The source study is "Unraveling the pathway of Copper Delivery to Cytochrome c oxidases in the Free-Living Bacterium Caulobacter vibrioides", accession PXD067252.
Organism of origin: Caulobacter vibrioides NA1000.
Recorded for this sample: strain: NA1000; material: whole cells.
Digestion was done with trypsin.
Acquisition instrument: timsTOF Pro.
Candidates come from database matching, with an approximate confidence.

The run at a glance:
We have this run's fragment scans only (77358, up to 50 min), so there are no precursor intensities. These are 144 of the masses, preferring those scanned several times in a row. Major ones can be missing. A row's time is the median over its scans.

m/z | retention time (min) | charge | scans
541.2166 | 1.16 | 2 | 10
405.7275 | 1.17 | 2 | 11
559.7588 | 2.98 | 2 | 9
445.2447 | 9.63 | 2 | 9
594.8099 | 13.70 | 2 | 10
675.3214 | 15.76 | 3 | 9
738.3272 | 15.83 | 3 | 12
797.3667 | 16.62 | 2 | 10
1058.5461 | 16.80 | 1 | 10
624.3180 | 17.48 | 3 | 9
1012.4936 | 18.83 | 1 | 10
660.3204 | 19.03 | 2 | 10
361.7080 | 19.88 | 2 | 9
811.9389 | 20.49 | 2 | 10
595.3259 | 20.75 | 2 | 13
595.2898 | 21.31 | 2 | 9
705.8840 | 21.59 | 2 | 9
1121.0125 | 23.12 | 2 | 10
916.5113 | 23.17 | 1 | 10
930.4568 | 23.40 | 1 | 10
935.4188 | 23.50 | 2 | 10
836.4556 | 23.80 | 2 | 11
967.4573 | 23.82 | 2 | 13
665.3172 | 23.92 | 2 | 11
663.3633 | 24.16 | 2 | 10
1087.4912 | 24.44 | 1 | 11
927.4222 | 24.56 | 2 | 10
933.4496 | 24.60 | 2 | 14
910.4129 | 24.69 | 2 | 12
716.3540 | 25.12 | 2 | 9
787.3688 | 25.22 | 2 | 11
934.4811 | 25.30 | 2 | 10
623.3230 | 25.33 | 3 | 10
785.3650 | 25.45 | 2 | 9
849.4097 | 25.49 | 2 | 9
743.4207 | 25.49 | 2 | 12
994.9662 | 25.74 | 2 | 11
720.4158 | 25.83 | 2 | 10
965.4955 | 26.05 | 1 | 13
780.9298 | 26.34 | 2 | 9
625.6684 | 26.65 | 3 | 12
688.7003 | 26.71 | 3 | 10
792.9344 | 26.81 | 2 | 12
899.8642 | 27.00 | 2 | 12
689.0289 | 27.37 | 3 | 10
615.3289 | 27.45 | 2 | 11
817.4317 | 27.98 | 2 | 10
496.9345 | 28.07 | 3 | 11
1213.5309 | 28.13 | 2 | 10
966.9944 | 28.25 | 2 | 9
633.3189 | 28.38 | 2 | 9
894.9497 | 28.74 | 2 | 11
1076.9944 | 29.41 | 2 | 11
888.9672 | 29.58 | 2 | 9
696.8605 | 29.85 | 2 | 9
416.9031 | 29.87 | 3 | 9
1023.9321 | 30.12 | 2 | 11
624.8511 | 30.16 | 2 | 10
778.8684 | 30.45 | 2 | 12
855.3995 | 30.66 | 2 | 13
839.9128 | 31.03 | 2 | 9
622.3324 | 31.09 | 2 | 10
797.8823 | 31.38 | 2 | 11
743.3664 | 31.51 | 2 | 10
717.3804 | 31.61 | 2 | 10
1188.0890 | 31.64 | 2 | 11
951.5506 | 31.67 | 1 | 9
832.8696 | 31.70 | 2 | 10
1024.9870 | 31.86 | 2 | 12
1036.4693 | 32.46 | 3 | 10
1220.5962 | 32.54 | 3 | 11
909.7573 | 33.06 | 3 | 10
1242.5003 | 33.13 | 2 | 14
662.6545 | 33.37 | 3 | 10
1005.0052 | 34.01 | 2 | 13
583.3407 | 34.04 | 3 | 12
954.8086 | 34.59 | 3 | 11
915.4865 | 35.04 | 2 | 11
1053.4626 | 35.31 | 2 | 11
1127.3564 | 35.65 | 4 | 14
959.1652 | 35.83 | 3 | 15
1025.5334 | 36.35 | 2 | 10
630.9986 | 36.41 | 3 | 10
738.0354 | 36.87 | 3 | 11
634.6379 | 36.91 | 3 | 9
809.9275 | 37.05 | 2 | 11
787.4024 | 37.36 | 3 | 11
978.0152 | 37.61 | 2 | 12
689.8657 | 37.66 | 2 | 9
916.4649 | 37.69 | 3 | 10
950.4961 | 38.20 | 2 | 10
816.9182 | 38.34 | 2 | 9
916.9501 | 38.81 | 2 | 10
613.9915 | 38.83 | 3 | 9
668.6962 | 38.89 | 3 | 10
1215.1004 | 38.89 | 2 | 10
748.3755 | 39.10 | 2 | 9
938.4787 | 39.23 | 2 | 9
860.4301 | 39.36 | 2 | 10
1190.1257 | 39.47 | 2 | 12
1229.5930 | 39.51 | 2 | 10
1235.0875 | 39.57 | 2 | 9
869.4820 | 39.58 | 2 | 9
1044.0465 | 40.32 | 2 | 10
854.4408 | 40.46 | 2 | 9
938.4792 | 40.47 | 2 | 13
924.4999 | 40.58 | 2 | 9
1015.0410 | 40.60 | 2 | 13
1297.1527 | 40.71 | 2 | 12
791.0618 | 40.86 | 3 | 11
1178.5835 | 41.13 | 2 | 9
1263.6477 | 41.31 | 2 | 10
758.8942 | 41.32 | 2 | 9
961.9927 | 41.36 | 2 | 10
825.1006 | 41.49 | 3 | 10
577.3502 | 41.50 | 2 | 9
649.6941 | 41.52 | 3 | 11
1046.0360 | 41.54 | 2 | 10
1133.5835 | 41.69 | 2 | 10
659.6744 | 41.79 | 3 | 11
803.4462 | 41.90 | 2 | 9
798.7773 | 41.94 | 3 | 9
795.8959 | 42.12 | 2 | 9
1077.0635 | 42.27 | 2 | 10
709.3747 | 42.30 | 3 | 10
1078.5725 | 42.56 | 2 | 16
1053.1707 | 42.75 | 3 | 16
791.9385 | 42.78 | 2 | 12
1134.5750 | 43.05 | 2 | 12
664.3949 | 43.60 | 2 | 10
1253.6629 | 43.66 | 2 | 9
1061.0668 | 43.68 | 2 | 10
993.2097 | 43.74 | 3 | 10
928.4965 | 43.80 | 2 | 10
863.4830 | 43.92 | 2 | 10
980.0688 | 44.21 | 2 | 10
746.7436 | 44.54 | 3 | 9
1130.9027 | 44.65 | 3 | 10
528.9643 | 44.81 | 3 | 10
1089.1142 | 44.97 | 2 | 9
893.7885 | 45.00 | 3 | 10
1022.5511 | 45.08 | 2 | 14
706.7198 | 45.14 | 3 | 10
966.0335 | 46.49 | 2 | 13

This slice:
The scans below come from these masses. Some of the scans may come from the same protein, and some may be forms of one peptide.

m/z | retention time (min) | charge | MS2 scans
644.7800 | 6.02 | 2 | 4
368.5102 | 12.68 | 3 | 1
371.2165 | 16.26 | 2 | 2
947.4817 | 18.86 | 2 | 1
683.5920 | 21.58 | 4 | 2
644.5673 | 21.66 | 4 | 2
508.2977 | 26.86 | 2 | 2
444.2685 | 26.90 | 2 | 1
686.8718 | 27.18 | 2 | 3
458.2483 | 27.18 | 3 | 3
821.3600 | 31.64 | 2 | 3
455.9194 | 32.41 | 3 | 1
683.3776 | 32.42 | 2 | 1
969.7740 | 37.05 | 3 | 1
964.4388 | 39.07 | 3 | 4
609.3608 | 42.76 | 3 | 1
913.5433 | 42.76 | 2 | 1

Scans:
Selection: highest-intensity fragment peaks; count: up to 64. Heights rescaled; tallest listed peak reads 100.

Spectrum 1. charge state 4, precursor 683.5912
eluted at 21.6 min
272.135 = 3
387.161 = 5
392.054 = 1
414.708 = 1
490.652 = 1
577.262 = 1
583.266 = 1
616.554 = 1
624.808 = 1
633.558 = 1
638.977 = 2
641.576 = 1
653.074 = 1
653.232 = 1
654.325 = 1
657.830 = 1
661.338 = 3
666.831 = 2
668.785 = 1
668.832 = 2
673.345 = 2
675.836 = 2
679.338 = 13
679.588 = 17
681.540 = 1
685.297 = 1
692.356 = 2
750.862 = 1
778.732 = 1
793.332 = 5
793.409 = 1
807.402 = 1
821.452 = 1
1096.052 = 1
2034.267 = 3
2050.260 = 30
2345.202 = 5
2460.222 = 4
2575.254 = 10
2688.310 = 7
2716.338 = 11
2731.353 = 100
Sequence: RDDRPSTTTYRPAPQGDRPFNQR, 90%
Assigned peaks: [(2731.35, "precursor"), (679.59, "precursor-NH3++++ 13C"), (679.34, "precursor-NH3++++"), (2575.25, "y22"), (387.16, "b3"), (2345.20, "y20"), (2460.22, "y21"), (272.14, "b2"), (661.34, "y5"), (666.83, "b11-NH3++"), (638.98, "b17+++"), (750.86, "b13-NH3++"), (414.71, "b7++")]

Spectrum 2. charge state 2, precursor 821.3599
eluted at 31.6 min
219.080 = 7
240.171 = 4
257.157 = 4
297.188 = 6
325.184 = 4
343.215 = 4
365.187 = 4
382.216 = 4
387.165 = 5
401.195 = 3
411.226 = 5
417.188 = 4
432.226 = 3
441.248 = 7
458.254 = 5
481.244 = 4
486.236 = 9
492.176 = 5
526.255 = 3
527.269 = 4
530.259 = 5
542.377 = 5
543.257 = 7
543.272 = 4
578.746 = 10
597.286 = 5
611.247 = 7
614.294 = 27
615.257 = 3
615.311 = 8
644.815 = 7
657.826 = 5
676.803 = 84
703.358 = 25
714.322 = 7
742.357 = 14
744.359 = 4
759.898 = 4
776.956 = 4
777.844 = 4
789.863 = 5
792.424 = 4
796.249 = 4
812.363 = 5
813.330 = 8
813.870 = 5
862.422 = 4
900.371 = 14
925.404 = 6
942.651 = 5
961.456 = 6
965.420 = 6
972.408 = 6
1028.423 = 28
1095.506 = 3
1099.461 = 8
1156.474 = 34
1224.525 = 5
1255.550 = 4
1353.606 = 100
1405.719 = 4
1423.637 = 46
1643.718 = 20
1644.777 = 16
Sequence: SMAPVGAGASMADMM[+15.9949]AK, 90%; else SMAPVGAGASMADM[+15.9949]MAK, 5%
The peaks do not settle the modification site.
Assigned peaks for the leading candidate: [(676.80, "y14++"), (1423.64, "y15"), (1156.47, "y12"), (1028.42, "y10"), (614.29, "b7"), (900.37, "y8"), (742.36, "b9"), (578.75, "y12++"), (486.24, "b5"), (1099.46, "y11"), (813.33, "y7"), (543.26, "b6"), (219.08, "b2"), (611.25, "y5"), (387.17, "b4"), (812.36, "precursor-H2O++"), (365.19, "y3"), (777.84, "y16++"), (1255.55, "y13"), (325.18, "internal-APVG"), (432.23, "y4-CH4SO")]

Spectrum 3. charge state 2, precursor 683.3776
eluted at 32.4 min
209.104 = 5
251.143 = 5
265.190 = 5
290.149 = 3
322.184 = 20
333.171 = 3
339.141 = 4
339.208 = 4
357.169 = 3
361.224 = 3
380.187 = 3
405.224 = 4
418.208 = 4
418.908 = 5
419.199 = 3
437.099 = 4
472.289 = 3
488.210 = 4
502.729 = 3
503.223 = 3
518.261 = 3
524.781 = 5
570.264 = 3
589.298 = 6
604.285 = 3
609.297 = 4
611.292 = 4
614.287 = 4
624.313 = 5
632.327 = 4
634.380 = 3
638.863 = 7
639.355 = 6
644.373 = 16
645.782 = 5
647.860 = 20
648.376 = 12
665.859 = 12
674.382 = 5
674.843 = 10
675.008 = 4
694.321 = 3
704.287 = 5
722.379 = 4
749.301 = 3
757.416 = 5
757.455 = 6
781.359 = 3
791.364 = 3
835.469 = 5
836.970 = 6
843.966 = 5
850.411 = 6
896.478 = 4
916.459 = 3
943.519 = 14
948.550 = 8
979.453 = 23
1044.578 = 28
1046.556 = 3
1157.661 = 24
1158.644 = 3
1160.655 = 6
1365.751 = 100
Sequence: AHLTGELLIGGER, 99%
Assigned peaks: [(1365.75, "precursor"), (1044.58, "y10"), (1157.66, "y11"), (322.18, "b3"), (647.86, "y12++"), (644.37, "y6"), (943.52, "y9"), (948.55, "b9"), (638.86, "y12-H2O++"), (757.46, "y7"), (639.36, "y12-NH3++"), (209.10, "b2"), (674.38, "precursor-H2O++"), (835.47, "b8"), (405.22, "b4-H2O"), (722.38, "b7"), (418.21, "y4"), (609.30, "b6")]

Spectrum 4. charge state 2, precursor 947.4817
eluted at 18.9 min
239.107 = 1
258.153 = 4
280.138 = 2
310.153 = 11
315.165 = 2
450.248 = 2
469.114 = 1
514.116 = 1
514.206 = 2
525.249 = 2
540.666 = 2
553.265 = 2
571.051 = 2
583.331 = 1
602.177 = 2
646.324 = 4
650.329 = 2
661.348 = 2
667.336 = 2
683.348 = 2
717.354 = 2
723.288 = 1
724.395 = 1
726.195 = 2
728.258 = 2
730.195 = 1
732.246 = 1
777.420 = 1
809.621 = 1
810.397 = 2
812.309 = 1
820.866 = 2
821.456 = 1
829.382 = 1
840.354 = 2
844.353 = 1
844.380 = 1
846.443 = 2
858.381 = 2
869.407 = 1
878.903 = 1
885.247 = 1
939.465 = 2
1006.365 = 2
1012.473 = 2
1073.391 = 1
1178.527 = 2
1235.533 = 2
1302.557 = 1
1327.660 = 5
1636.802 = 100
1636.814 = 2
Sequence: TRTHAPASGNLAAPSSAER, 60%; else another sequence or form, 40%
Assigned peaks: [(1636.80, "y17"), (310.15, "internal-THA"), (1327.66, "y14"), (258.15, "b2"), (646.32, "y6"), (810.40, "y17-NH3++"), (717.35, "y7")]

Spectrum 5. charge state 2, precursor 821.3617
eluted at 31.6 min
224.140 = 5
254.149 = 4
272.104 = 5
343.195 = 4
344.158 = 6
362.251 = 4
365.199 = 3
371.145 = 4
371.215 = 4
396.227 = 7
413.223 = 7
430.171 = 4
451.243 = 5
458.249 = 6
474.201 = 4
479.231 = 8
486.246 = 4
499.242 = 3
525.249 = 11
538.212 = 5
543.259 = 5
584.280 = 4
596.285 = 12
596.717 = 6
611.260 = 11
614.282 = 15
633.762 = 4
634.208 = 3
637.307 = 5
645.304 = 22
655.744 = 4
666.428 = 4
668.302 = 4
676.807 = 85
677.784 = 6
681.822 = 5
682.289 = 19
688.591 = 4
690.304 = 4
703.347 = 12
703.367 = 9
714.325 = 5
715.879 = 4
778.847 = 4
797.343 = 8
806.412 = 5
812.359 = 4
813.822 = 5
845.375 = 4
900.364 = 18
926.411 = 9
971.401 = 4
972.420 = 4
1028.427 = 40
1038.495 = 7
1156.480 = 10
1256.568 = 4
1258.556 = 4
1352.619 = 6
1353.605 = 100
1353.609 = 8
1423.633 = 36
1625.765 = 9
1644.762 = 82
The same precursor as scan 2 and at about the same time. A modification may sit on another residue here, which would move the fragments between the two sites. The peaks in common include scan 2's b5, b6, y5, y8, y10, y12, y14++ and y15.
Sequence: SMAPVGAGASMADM[+15.9949]MAK, 55%; else SMAPVGAGASMADMM[+15.9949]AK, 45%
The peaks do not settle the modification site.
Assigned peaks for the leading candidate: [(676.81, "y14++"), (1028.43, "y10"), (1423.63, "y15"), (682.29, "y6"), (900.36, "y8"), (596.29, "b7-H2O"), (611.26, "y5"), (525.25, "b6-H2O"), (1156.48, "y12"), (1352.62, "y14"), (543.26, "b6"), (272.10, "b3-H2O"), (254.15, "internal-PVG"), (971.40, "y9"), (812.36, "precursor-H2O++"), (486.25, "b5"), (668.30, "y14-NH3++")]

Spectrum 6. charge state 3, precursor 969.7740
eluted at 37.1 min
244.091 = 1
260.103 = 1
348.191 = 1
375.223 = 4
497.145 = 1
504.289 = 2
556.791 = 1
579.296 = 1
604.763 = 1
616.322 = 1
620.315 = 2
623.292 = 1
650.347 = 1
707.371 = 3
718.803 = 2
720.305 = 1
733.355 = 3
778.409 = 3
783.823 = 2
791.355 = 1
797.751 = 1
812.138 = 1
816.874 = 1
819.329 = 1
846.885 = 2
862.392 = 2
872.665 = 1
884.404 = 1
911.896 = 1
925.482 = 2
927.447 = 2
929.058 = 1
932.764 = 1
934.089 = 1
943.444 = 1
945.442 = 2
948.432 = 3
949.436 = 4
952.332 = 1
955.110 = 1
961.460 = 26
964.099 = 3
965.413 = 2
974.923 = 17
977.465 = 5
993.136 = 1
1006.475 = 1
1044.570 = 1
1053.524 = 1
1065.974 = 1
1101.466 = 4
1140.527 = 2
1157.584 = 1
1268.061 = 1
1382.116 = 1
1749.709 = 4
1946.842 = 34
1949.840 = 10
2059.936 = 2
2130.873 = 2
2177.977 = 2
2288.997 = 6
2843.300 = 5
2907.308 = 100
Sequence: FKDEVNEVPVGQEC[+57.0215]GM[+15.9949]M[+15.9949]FAGFQDIK, 90%
Assigned peaks: [(2907.31, "precursor"), (1946.84, "y17"), (961.46, "b8"), (2289.00, "y20"), (375.22, "y3"), (948.43, "precursor-CH4SO+++"), (707.37, "y6"), (964.10, "precursor-NH3+++"), (778.41, "y7"), (733.36, "b6"), (718.80, "y12++"), (925.48, "y8"), (862.39, "b7"), (965.41, "y17-NH3++"), (650.35, "y5"), (1157.58, "b10"), (579.30, "b10++"), (943.44, "b8-H2O")]

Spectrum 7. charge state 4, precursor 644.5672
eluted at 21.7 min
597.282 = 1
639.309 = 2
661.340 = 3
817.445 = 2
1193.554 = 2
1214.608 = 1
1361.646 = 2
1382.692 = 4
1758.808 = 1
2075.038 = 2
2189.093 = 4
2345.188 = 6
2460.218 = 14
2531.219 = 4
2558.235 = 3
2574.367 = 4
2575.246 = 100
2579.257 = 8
Compared with scan 1, this peptide measures about 156.10 Da lighter. Recurring here: scan 1's y5, y20 and y21.
Sequence: DDRPSTTTYRPAPQGDRPFNQR, 90%
Assigned peaks: [(2575.25, "precursor"), (2460.22, "y21"), (2345.19, "y20"), (2189.09, "y19"), (1382.69, "y12"), (661.34, "y5"), (817.45, "y6"), (1193.55, "b10"), (1361.65, "b12"), (1214.61, "y10"), (597.28, "b10++"), (1758.81, "b16")]

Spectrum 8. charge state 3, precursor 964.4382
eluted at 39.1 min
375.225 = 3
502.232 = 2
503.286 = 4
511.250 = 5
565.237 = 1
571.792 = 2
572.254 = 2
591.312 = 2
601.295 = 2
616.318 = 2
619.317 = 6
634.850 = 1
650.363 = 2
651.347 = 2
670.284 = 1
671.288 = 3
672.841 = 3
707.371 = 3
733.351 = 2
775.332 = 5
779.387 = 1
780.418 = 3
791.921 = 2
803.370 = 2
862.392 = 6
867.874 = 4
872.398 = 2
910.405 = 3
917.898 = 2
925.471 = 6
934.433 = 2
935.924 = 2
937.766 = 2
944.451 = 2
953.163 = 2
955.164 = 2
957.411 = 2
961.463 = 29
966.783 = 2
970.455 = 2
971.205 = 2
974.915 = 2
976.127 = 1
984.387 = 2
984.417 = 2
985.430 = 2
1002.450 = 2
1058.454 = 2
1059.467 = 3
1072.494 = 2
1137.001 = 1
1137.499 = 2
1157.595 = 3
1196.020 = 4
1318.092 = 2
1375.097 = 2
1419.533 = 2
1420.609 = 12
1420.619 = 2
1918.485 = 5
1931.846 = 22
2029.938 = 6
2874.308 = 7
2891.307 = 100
Against scan 6, this peptide measures about 16.01 Da lighter. The peaks in common include scan 6's b6, b7, b8, b10, y3, y6 and y8.
Sequence: FKDEVNEVPVGQEC[+57.0215]GMM[+15.9949]FAGFQDIK, 90%; else FKDEVNEVPVGQEC[+57.0215]GM[+15.9949]MFAGFQDIK, 10%
The peaks do not settle the modification site.
Assigned peaks for the leading candidate: [(2891.31, "precursor"), (961.46, "b8"), (1420.61, "y12"), (862.39, "b7"), (925.47, "y8"), (619.32, "b5"), (2029.94, "y18"), (511.25, "internal-PVGQE"), (775.33, "y13++"), (867.87, "y15++"), (503.29, "y4"), (910.41, "b16++"), (375.23, "y3"), (1157.60, "b10"), (671.29, "internal-PVGQEC[+57.0215]"), (707.37, "y6"), (650.36, "y5"), (944.45, "b8-NH3"), (1137.50, "y20++ 13C"), (974.92, "b17-H2O++"), (1072.49, "y9"), (591.31, "a5"), (601.30, "b5-H2O"), (733.35, "b6"), (957.41, "y17-NH3++"), (502.23, "b4-H2O"), (1137.00, "y20++")]

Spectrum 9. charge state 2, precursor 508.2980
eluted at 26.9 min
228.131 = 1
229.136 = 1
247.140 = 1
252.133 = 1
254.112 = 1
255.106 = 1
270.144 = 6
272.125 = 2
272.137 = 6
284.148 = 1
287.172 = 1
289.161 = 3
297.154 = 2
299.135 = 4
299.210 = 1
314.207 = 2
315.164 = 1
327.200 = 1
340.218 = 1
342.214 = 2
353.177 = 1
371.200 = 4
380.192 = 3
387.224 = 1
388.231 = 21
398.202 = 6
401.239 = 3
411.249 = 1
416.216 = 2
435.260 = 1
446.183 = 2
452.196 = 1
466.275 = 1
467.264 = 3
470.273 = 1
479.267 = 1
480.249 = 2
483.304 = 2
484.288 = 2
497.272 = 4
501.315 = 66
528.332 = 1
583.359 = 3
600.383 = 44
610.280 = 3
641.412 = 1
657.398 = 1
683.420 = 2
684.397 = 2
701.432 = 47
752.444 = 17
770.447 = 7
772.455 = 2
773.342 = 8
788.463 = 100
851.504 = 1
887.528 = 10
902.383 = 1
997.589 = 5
Sequence: GAVSTVLVNR, 99%
Assigned peaks: [(788.46, "y7"), (501.32, "y4"), (701.43, "y6"), (600.38, "y5"), (388.23, "y3"), (887.53, "y8"), (770.45, "y7-H2O"), (272.14, "y2-NH3"), (398.20, "b5-H2O"), (497.27, "b6-H2O"), (371.20, "y3-NH3"), (583.36, "y5-NH3"), (289.16, "y2"), (401.24, "internal-STVL"), (342.21, "y6-H2O++"), (683.42, "y6-H2O"), (483.30, "y4-H2O"), (484.29, "y4-NH3"), (314.21, "internal-TVL"), (684.40, "y6-NH3"), (297.15, "b4-H2O"), (416.22, "b5"), (228.13, "b3"), (327.20, "internal-LVN"), (315.16, "b4"), (435.26, "y8-H2O++"), (287.17, "a4"), (387.22, "internal-VSTV")]

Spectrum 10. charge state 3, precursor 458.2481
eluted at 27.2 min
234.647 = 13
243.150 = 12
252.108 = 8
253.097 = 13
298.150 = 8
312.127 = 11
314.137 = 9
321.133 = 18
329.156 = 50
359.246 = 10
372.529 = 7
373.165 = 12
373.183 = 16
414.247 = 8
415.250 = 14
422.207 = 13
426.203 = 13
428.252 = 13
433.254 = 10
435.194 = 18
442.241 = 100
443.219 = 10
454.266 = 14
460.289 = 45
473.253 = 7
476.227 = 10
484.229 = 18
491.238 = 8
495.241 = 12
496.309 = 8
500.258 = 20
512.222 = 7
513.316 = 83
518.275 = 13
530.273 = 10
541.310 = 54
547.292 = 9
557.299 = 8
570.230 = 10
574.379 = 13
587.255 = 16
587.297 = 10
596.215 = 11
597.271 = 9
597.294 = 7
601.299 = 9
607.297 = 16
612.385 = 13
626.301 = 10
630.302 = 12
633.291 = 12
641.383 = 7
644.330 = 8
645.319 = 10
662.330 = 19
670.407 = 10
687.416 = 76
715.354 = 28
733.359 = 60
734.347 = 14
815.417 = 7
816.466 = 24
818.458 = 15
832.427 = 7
Sequence: RGDIVVAGSQWGK, 99%
Assigned peaks: [(442.24, "b4"), (513.32, "a5"), (733.36, "y7"), (541.31, "b5"), (329.16, "b3"), (715.35, "y7-H2O"), (500.26, "y4-H2O"), (662.33, "y6"), (373.18, "y3-NH3"), (518.28, "y4"), (312.13, "b3-NH3"), (587.30, "y5-H2O"), (414.25, "a4"), (815.42, "y8-NH3"), (832.43, "y8")]

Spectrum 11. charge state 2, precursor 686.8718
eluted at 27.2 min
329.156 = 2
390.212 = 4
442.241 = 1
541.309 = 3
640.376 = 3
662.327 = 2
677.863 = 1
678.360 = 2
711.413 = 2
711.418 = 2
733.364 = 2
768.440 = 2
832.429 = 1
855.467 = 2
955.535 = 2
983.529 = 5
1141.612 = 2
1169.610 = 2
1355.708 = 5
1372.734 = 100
The same neutral mass as scan 10, at another charge and at about the same time. Shared peaks include scan 10's b3, b4, b5, y6, y7 and y8.
Sequence: RGDIVVAGSQWGK, 99%
Assigned peaks: [(1372.73, "precursor"), (983.53, "b10"), (390.21, "y3"), (640.38, "b6"), (541.31, "b5"), (955.54, "a10"), (1141.61, "y11-H2O"), (329.16, "b3"), (1169.61, "b11"), (711.41, "b7"), (678.36, "precursor-NH3++"), (662.33, "y6"), (733.36, "y7"), (768.44, "b8"), (855.47, "b9"), (442.24, "b4"), (832.43, "y8"), (677.86, "precursor-H2O++")]

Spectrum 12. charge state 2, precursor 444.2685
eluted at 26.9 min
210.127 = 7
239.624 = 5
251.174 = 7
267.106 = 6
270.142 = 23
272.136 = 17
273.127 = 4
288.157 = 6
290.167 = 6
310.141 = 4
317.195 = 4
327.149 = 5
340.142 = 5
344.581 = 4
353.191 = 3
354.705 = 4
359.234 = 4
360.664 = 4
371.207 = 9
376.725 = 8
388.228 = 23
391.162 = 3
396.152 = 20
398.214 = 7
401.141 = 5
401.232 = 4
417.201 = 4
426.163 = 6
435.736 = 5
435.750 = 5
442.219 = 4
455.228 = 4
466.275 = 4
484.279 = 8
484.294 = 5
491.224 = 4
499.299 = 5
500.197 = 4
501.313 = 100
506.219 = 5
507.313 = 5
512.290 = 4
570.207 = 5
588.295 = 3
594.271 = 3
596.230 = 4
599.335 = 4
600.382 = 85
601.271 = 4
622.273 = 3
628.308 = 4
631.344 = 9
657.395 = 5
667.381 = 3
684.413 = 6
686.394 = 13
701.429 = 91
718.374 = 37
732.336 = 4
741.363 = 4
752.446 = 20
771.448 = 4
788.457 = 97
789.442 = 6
Compared with scan 9, this peptide measures about 128.06 Da lighter. Recurring here: that scan's y3, y4, y5, y6 and y7. Moved by the same mass: scan 9's b5 to 288.16 (b3 here).
Sequence: VSTVLVNR, 99%
Assigned peaks: [(501.31, "y4"), (788.46, "y7"), (701.43, "y6"), (600.38, "y5"), (270.14, "b3-H2O"), (388.23, "y3"), (272.14, "y2-NH3"), (371.21, "y3-NH3"), (288.16, "b3"), (435.75, "precursor-NH3++"), (484.29, "y4-NH3")]

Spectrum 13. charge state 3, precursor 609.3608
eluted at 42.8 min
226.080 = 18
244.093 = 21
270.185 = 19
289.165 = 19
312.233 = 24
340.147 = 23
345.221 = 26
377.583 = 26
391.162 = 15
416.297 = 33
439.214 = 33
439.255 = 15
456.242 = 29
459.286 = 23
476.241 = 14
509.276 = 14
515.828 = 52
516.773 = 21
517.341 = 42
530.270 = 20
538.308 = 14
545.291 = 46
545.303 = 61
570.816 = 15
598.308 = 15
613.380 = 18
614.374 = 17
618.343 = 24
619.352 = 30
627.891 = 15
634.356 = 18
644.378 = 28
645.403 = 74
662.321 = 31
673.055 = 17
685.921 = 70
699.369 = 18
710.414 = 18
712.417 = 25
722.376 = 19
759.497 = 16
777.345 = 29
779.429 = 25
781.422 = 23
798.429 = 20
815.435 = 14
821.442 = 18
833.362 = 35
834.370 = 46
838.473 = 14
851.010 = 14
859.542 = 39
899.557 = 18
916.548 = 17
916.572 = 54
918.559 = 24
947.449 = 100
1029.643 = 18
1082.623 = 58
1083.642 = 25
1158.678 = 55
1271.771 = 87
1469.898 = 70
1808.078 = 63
Sequence: QDIVVLELGTLQTLKR, 99%
Assigned peaks: [(1271.77, "y11"), (645.40, "y5"), (685.92, "y12++"), (1469.90, "y13"), (1158.68, "y10"), (517.34, "y4"), (859.54, "y7"), (416.30, "y3"), (439.21, "b4-NH3"), (456.24, "b4"), (779.43, "b7-H2O"), (340.15, "b3-NH3"), (244.09, "b2"), (226.08, "b2-H2O"), (1029.64, "y9"), (916.55, "y8")]

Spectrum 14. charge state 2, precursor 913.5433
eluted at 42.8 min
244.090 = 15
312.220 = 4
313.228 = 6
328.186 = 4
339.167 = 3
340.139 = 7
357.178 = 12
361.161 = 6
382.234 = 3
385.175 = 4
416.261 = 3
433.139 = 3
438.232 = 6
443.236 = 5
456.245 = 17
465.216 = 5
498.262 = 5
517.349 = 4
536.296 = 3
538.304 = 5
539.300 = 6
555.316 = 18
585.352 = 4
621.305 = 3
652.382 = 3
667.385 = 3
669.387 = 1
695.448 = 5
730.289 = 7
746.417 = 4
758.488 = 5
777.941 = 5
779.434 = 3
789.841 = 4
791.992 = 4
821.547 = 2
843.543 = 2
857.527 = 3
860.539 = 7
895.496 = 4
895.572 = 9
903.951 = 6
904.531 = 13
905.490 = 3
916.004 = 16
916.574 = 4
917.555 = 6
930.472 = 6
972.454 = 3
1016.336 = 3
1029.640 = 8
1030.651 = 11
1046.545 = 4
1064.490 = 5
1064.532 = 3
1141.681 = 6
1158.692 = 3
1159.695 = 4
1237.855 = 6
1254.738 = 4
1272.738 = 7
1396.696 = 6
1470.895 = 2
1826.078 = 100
Same neutral mass as scan 13, at another charge and at about the same time. Shared peaks include that scan's b2, b4, y4, y9 and y10.
Sequence: QDIVVLELGTLQTLKR, 98%
Assigned peaks: [(1826.08, "precursor"), (555.32, "b5"), (456.25, "b4"), (244.09, "b2"), (904.53, "precursor-H2O++"), (357.18, "b3"), (1029.64, "y9"), (438.23, "b4-H2O"), (758.49, "y6"), (916.57, "y8"), (517.35, "y4"), (328.19, "internal-DIV"), (1254.74, "y11-NH3"), (1159.70, "y10 13C"), (791.99, "y14++"), (779.43, "b7-H2O"), (339.17, "b3-H2O"), (1158.69, "y10")]

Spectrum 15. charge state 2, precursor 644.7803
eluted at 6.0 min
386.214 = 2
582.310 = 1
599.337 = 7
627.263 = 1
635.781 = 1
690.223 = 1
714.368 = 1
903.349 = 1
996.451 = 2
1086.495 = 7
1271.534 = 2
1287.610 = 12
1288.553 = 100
Sequence: SDENEN[+0.9840]GRPGGR, 90%
Assigned peaks: [(1288.55, "precursor"), (599.34, "y6"), (1086.50, "y10"), (386.21, "y4"), (714.37, "y7"), (690.22, "b6"), (903.35, "b8"), (635.78, "precursor-H2O++"), (582.31, "y6-NH3")]

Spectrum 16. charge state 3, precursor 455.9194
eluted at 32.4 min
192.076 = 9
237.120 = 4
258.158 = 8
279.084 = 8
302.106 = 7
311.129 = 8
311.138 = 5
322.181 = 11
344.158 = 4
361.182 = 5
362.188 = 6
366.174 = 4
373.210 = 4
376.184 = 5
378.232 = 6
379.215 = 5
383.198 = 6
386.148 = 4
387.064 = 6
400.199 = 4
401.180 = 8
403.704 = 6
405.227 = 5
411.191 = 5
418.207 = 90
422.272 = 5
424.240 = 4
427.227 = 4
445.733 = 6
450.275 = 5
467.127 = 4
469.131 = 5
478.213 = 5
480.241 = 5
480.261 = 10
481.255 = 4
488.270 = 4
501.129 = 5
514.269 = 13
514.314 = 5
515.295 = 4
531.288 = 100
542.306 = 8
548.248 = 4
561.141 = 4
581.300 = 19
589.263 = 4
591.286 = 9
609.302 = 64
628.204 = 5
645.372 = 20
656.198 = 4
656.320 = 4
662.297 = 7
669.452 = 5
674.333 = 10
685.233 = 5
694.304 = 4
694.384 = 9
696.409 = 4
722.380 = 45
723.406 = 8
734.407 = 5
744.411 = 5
Same neutral mass as scan 3, at another charge and at about the same time. The peaks in common include scan 3's b3, b6, b7 and y4.
Sequence: AHLTGELLIGGER, 99%
Assigned peaks: [(531.29, "y5"), (418.21, "y4"), (609.30, "b6"), (722.38, "b7"), (581.30, "a6"), (514.27, "y5-NH3"), (322.18, "b3"), (480.26, "b5"), (694.38, "a7"), (591.29, "b6-H2O"), (401.18, "y4-NH3"), (405.23, "b4-H2O"), (361.18, "y3"), (344.16, "y3-NH3"), (400.20, "y4-H2O")]

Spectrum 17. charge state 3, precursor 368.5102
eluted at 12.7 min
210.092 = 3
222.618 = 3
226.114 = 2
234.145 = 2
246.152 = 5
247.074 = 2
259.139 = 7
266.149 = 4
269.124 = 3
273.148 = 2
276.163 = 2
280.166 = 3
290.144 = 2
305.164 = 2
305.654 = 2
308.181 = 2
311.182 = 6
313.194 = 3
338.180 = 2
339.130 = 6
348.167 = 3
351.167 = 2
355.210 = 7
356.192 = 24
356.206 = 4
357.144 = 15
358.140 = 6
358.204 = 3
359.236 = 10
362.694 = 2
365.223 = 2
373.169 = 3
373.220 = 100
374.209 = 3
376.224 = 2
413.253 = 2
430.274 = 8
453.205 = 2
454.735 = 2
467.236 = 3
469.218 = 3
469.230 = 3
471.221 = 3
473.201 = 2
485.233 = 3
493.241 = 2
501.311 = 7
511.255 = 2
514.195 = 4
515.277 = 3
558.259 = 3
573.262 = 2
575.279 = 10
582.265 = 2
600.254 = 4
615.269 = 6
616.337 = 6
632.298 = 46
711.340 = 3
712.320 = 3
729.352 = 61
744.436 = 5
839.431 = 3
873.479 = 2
Sequence: MDKPGSDPTR, 99%
Assigned peaks: [(373.22, "y3"), (729.35, "y7"), (632.30, "y6"), (356.19, "y3-NH3"), (357.14, "b7-H2O++"), (575.28, "y5"), (259.14, "y2-NH3"), (355.21, "y3-H2O"), (358.14, "b3-NH3"), (615.27, "y6-NH3"), (839.43, "y8-H2O"), (711.34, "y7-H2O"), (712.32, "y7-NH3"), (471.22, "y4-NH3"), (276.16, "y2"), (247.07, "b2")]

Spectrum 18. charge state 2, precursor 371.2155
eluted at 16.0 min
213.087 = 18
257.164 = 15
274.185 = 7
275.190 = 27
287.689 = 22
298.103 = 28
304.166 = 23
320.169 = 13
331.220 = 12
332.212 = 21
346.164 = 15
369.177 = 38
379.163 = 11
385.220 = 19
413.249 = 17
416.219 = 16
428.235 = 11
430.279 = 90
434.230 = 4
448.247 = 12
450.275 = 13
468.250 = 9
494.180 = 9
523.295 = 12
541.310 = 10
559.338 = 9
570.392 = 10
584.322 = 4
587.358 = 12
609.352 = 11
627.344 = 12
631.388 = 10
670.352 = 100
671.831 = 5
Sequence: VTE[-18.0106]GVVR, 75%; else VT[-18.0106]EGVVR, 15%
The peaks do not settle the modification site.
Assigned peaks for the leading candidate: [(430.28, "y4"), (369.18, "b4"), (413.25, "y4-NH3"), (257.16, "y2-NH3"), (523.30, "y5-H2O"), (541.31, "y5"), (468.25, "b5"), (274.19, "y2")]

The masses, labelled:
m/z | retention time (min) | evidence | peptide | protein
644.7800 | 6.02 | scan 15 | SDENEN[+0.9840]GRPGGR | infB
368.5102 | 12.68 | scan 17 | MDKPGSDPTR | infB
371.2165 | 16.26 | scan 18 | VTE[-18.0106]GVVR (site uncertain) | infB
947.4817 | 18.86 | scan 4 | TRTHAPASGNLAAPSSAER (uncertain) | infB, if the peptide is right
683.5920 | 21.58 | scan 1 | RDDRPSTTTYRPAPQGDRPFNQR | infB
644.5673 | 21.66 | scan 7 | DDRPSTTTYRPAPQGDRPFNQR | infB
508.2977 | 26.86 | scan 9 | GAVSTVLVNR | infB
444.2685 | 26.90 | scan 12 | VSTVLVNR | infB
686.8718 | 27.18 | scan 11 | RGDIVVAGSQWGK | infB
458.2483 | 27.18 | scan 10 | RGDIVVAGSQWGK | infB
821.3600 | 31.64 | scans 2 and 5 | SMAPVGAGASMADMM[+15.9949]AK (site uncertain) | infB
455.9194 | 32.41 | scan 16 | AHLTGELLIGGER | 2,5-dioxovalerate dehydrogenase (A0A0H3CBS0)
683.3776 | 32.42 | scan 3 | AHLTGELLIGGER | 2,5-dioxovalerate dehydrogenase (A0A0H3CBS0)
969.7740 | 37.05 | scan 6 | FKDEVNEVPVGQEC[+57.0215]GM[+15.9949]M[+15.9949]FAGFQDIK | infB
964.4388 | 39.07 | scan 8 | FKDEVNEVPVGQEC[+57.0215]GMM[+15.9949]FAGFQDIK (site uncertain) | infB
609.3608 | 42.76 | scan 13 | QDIVVLELGTLQTLKR | infB
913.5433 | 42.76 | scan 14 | QDIVVLELGTLQTLKR | infB

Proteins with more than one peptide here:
- Scans 1, 2, 5, 6, 7, 8, 9, 10, 11, 12, 13, 14, 15, 17 and 18: 11 peptides of Translation initiation factor IF-2 (infB, Q9AC25). These scans cover residues 2-13, 214-236, 617-626, 696-705, 710-722, 782-798, 935-941 and 951-991 of its 1009 residues. Scan 4 may belong here too.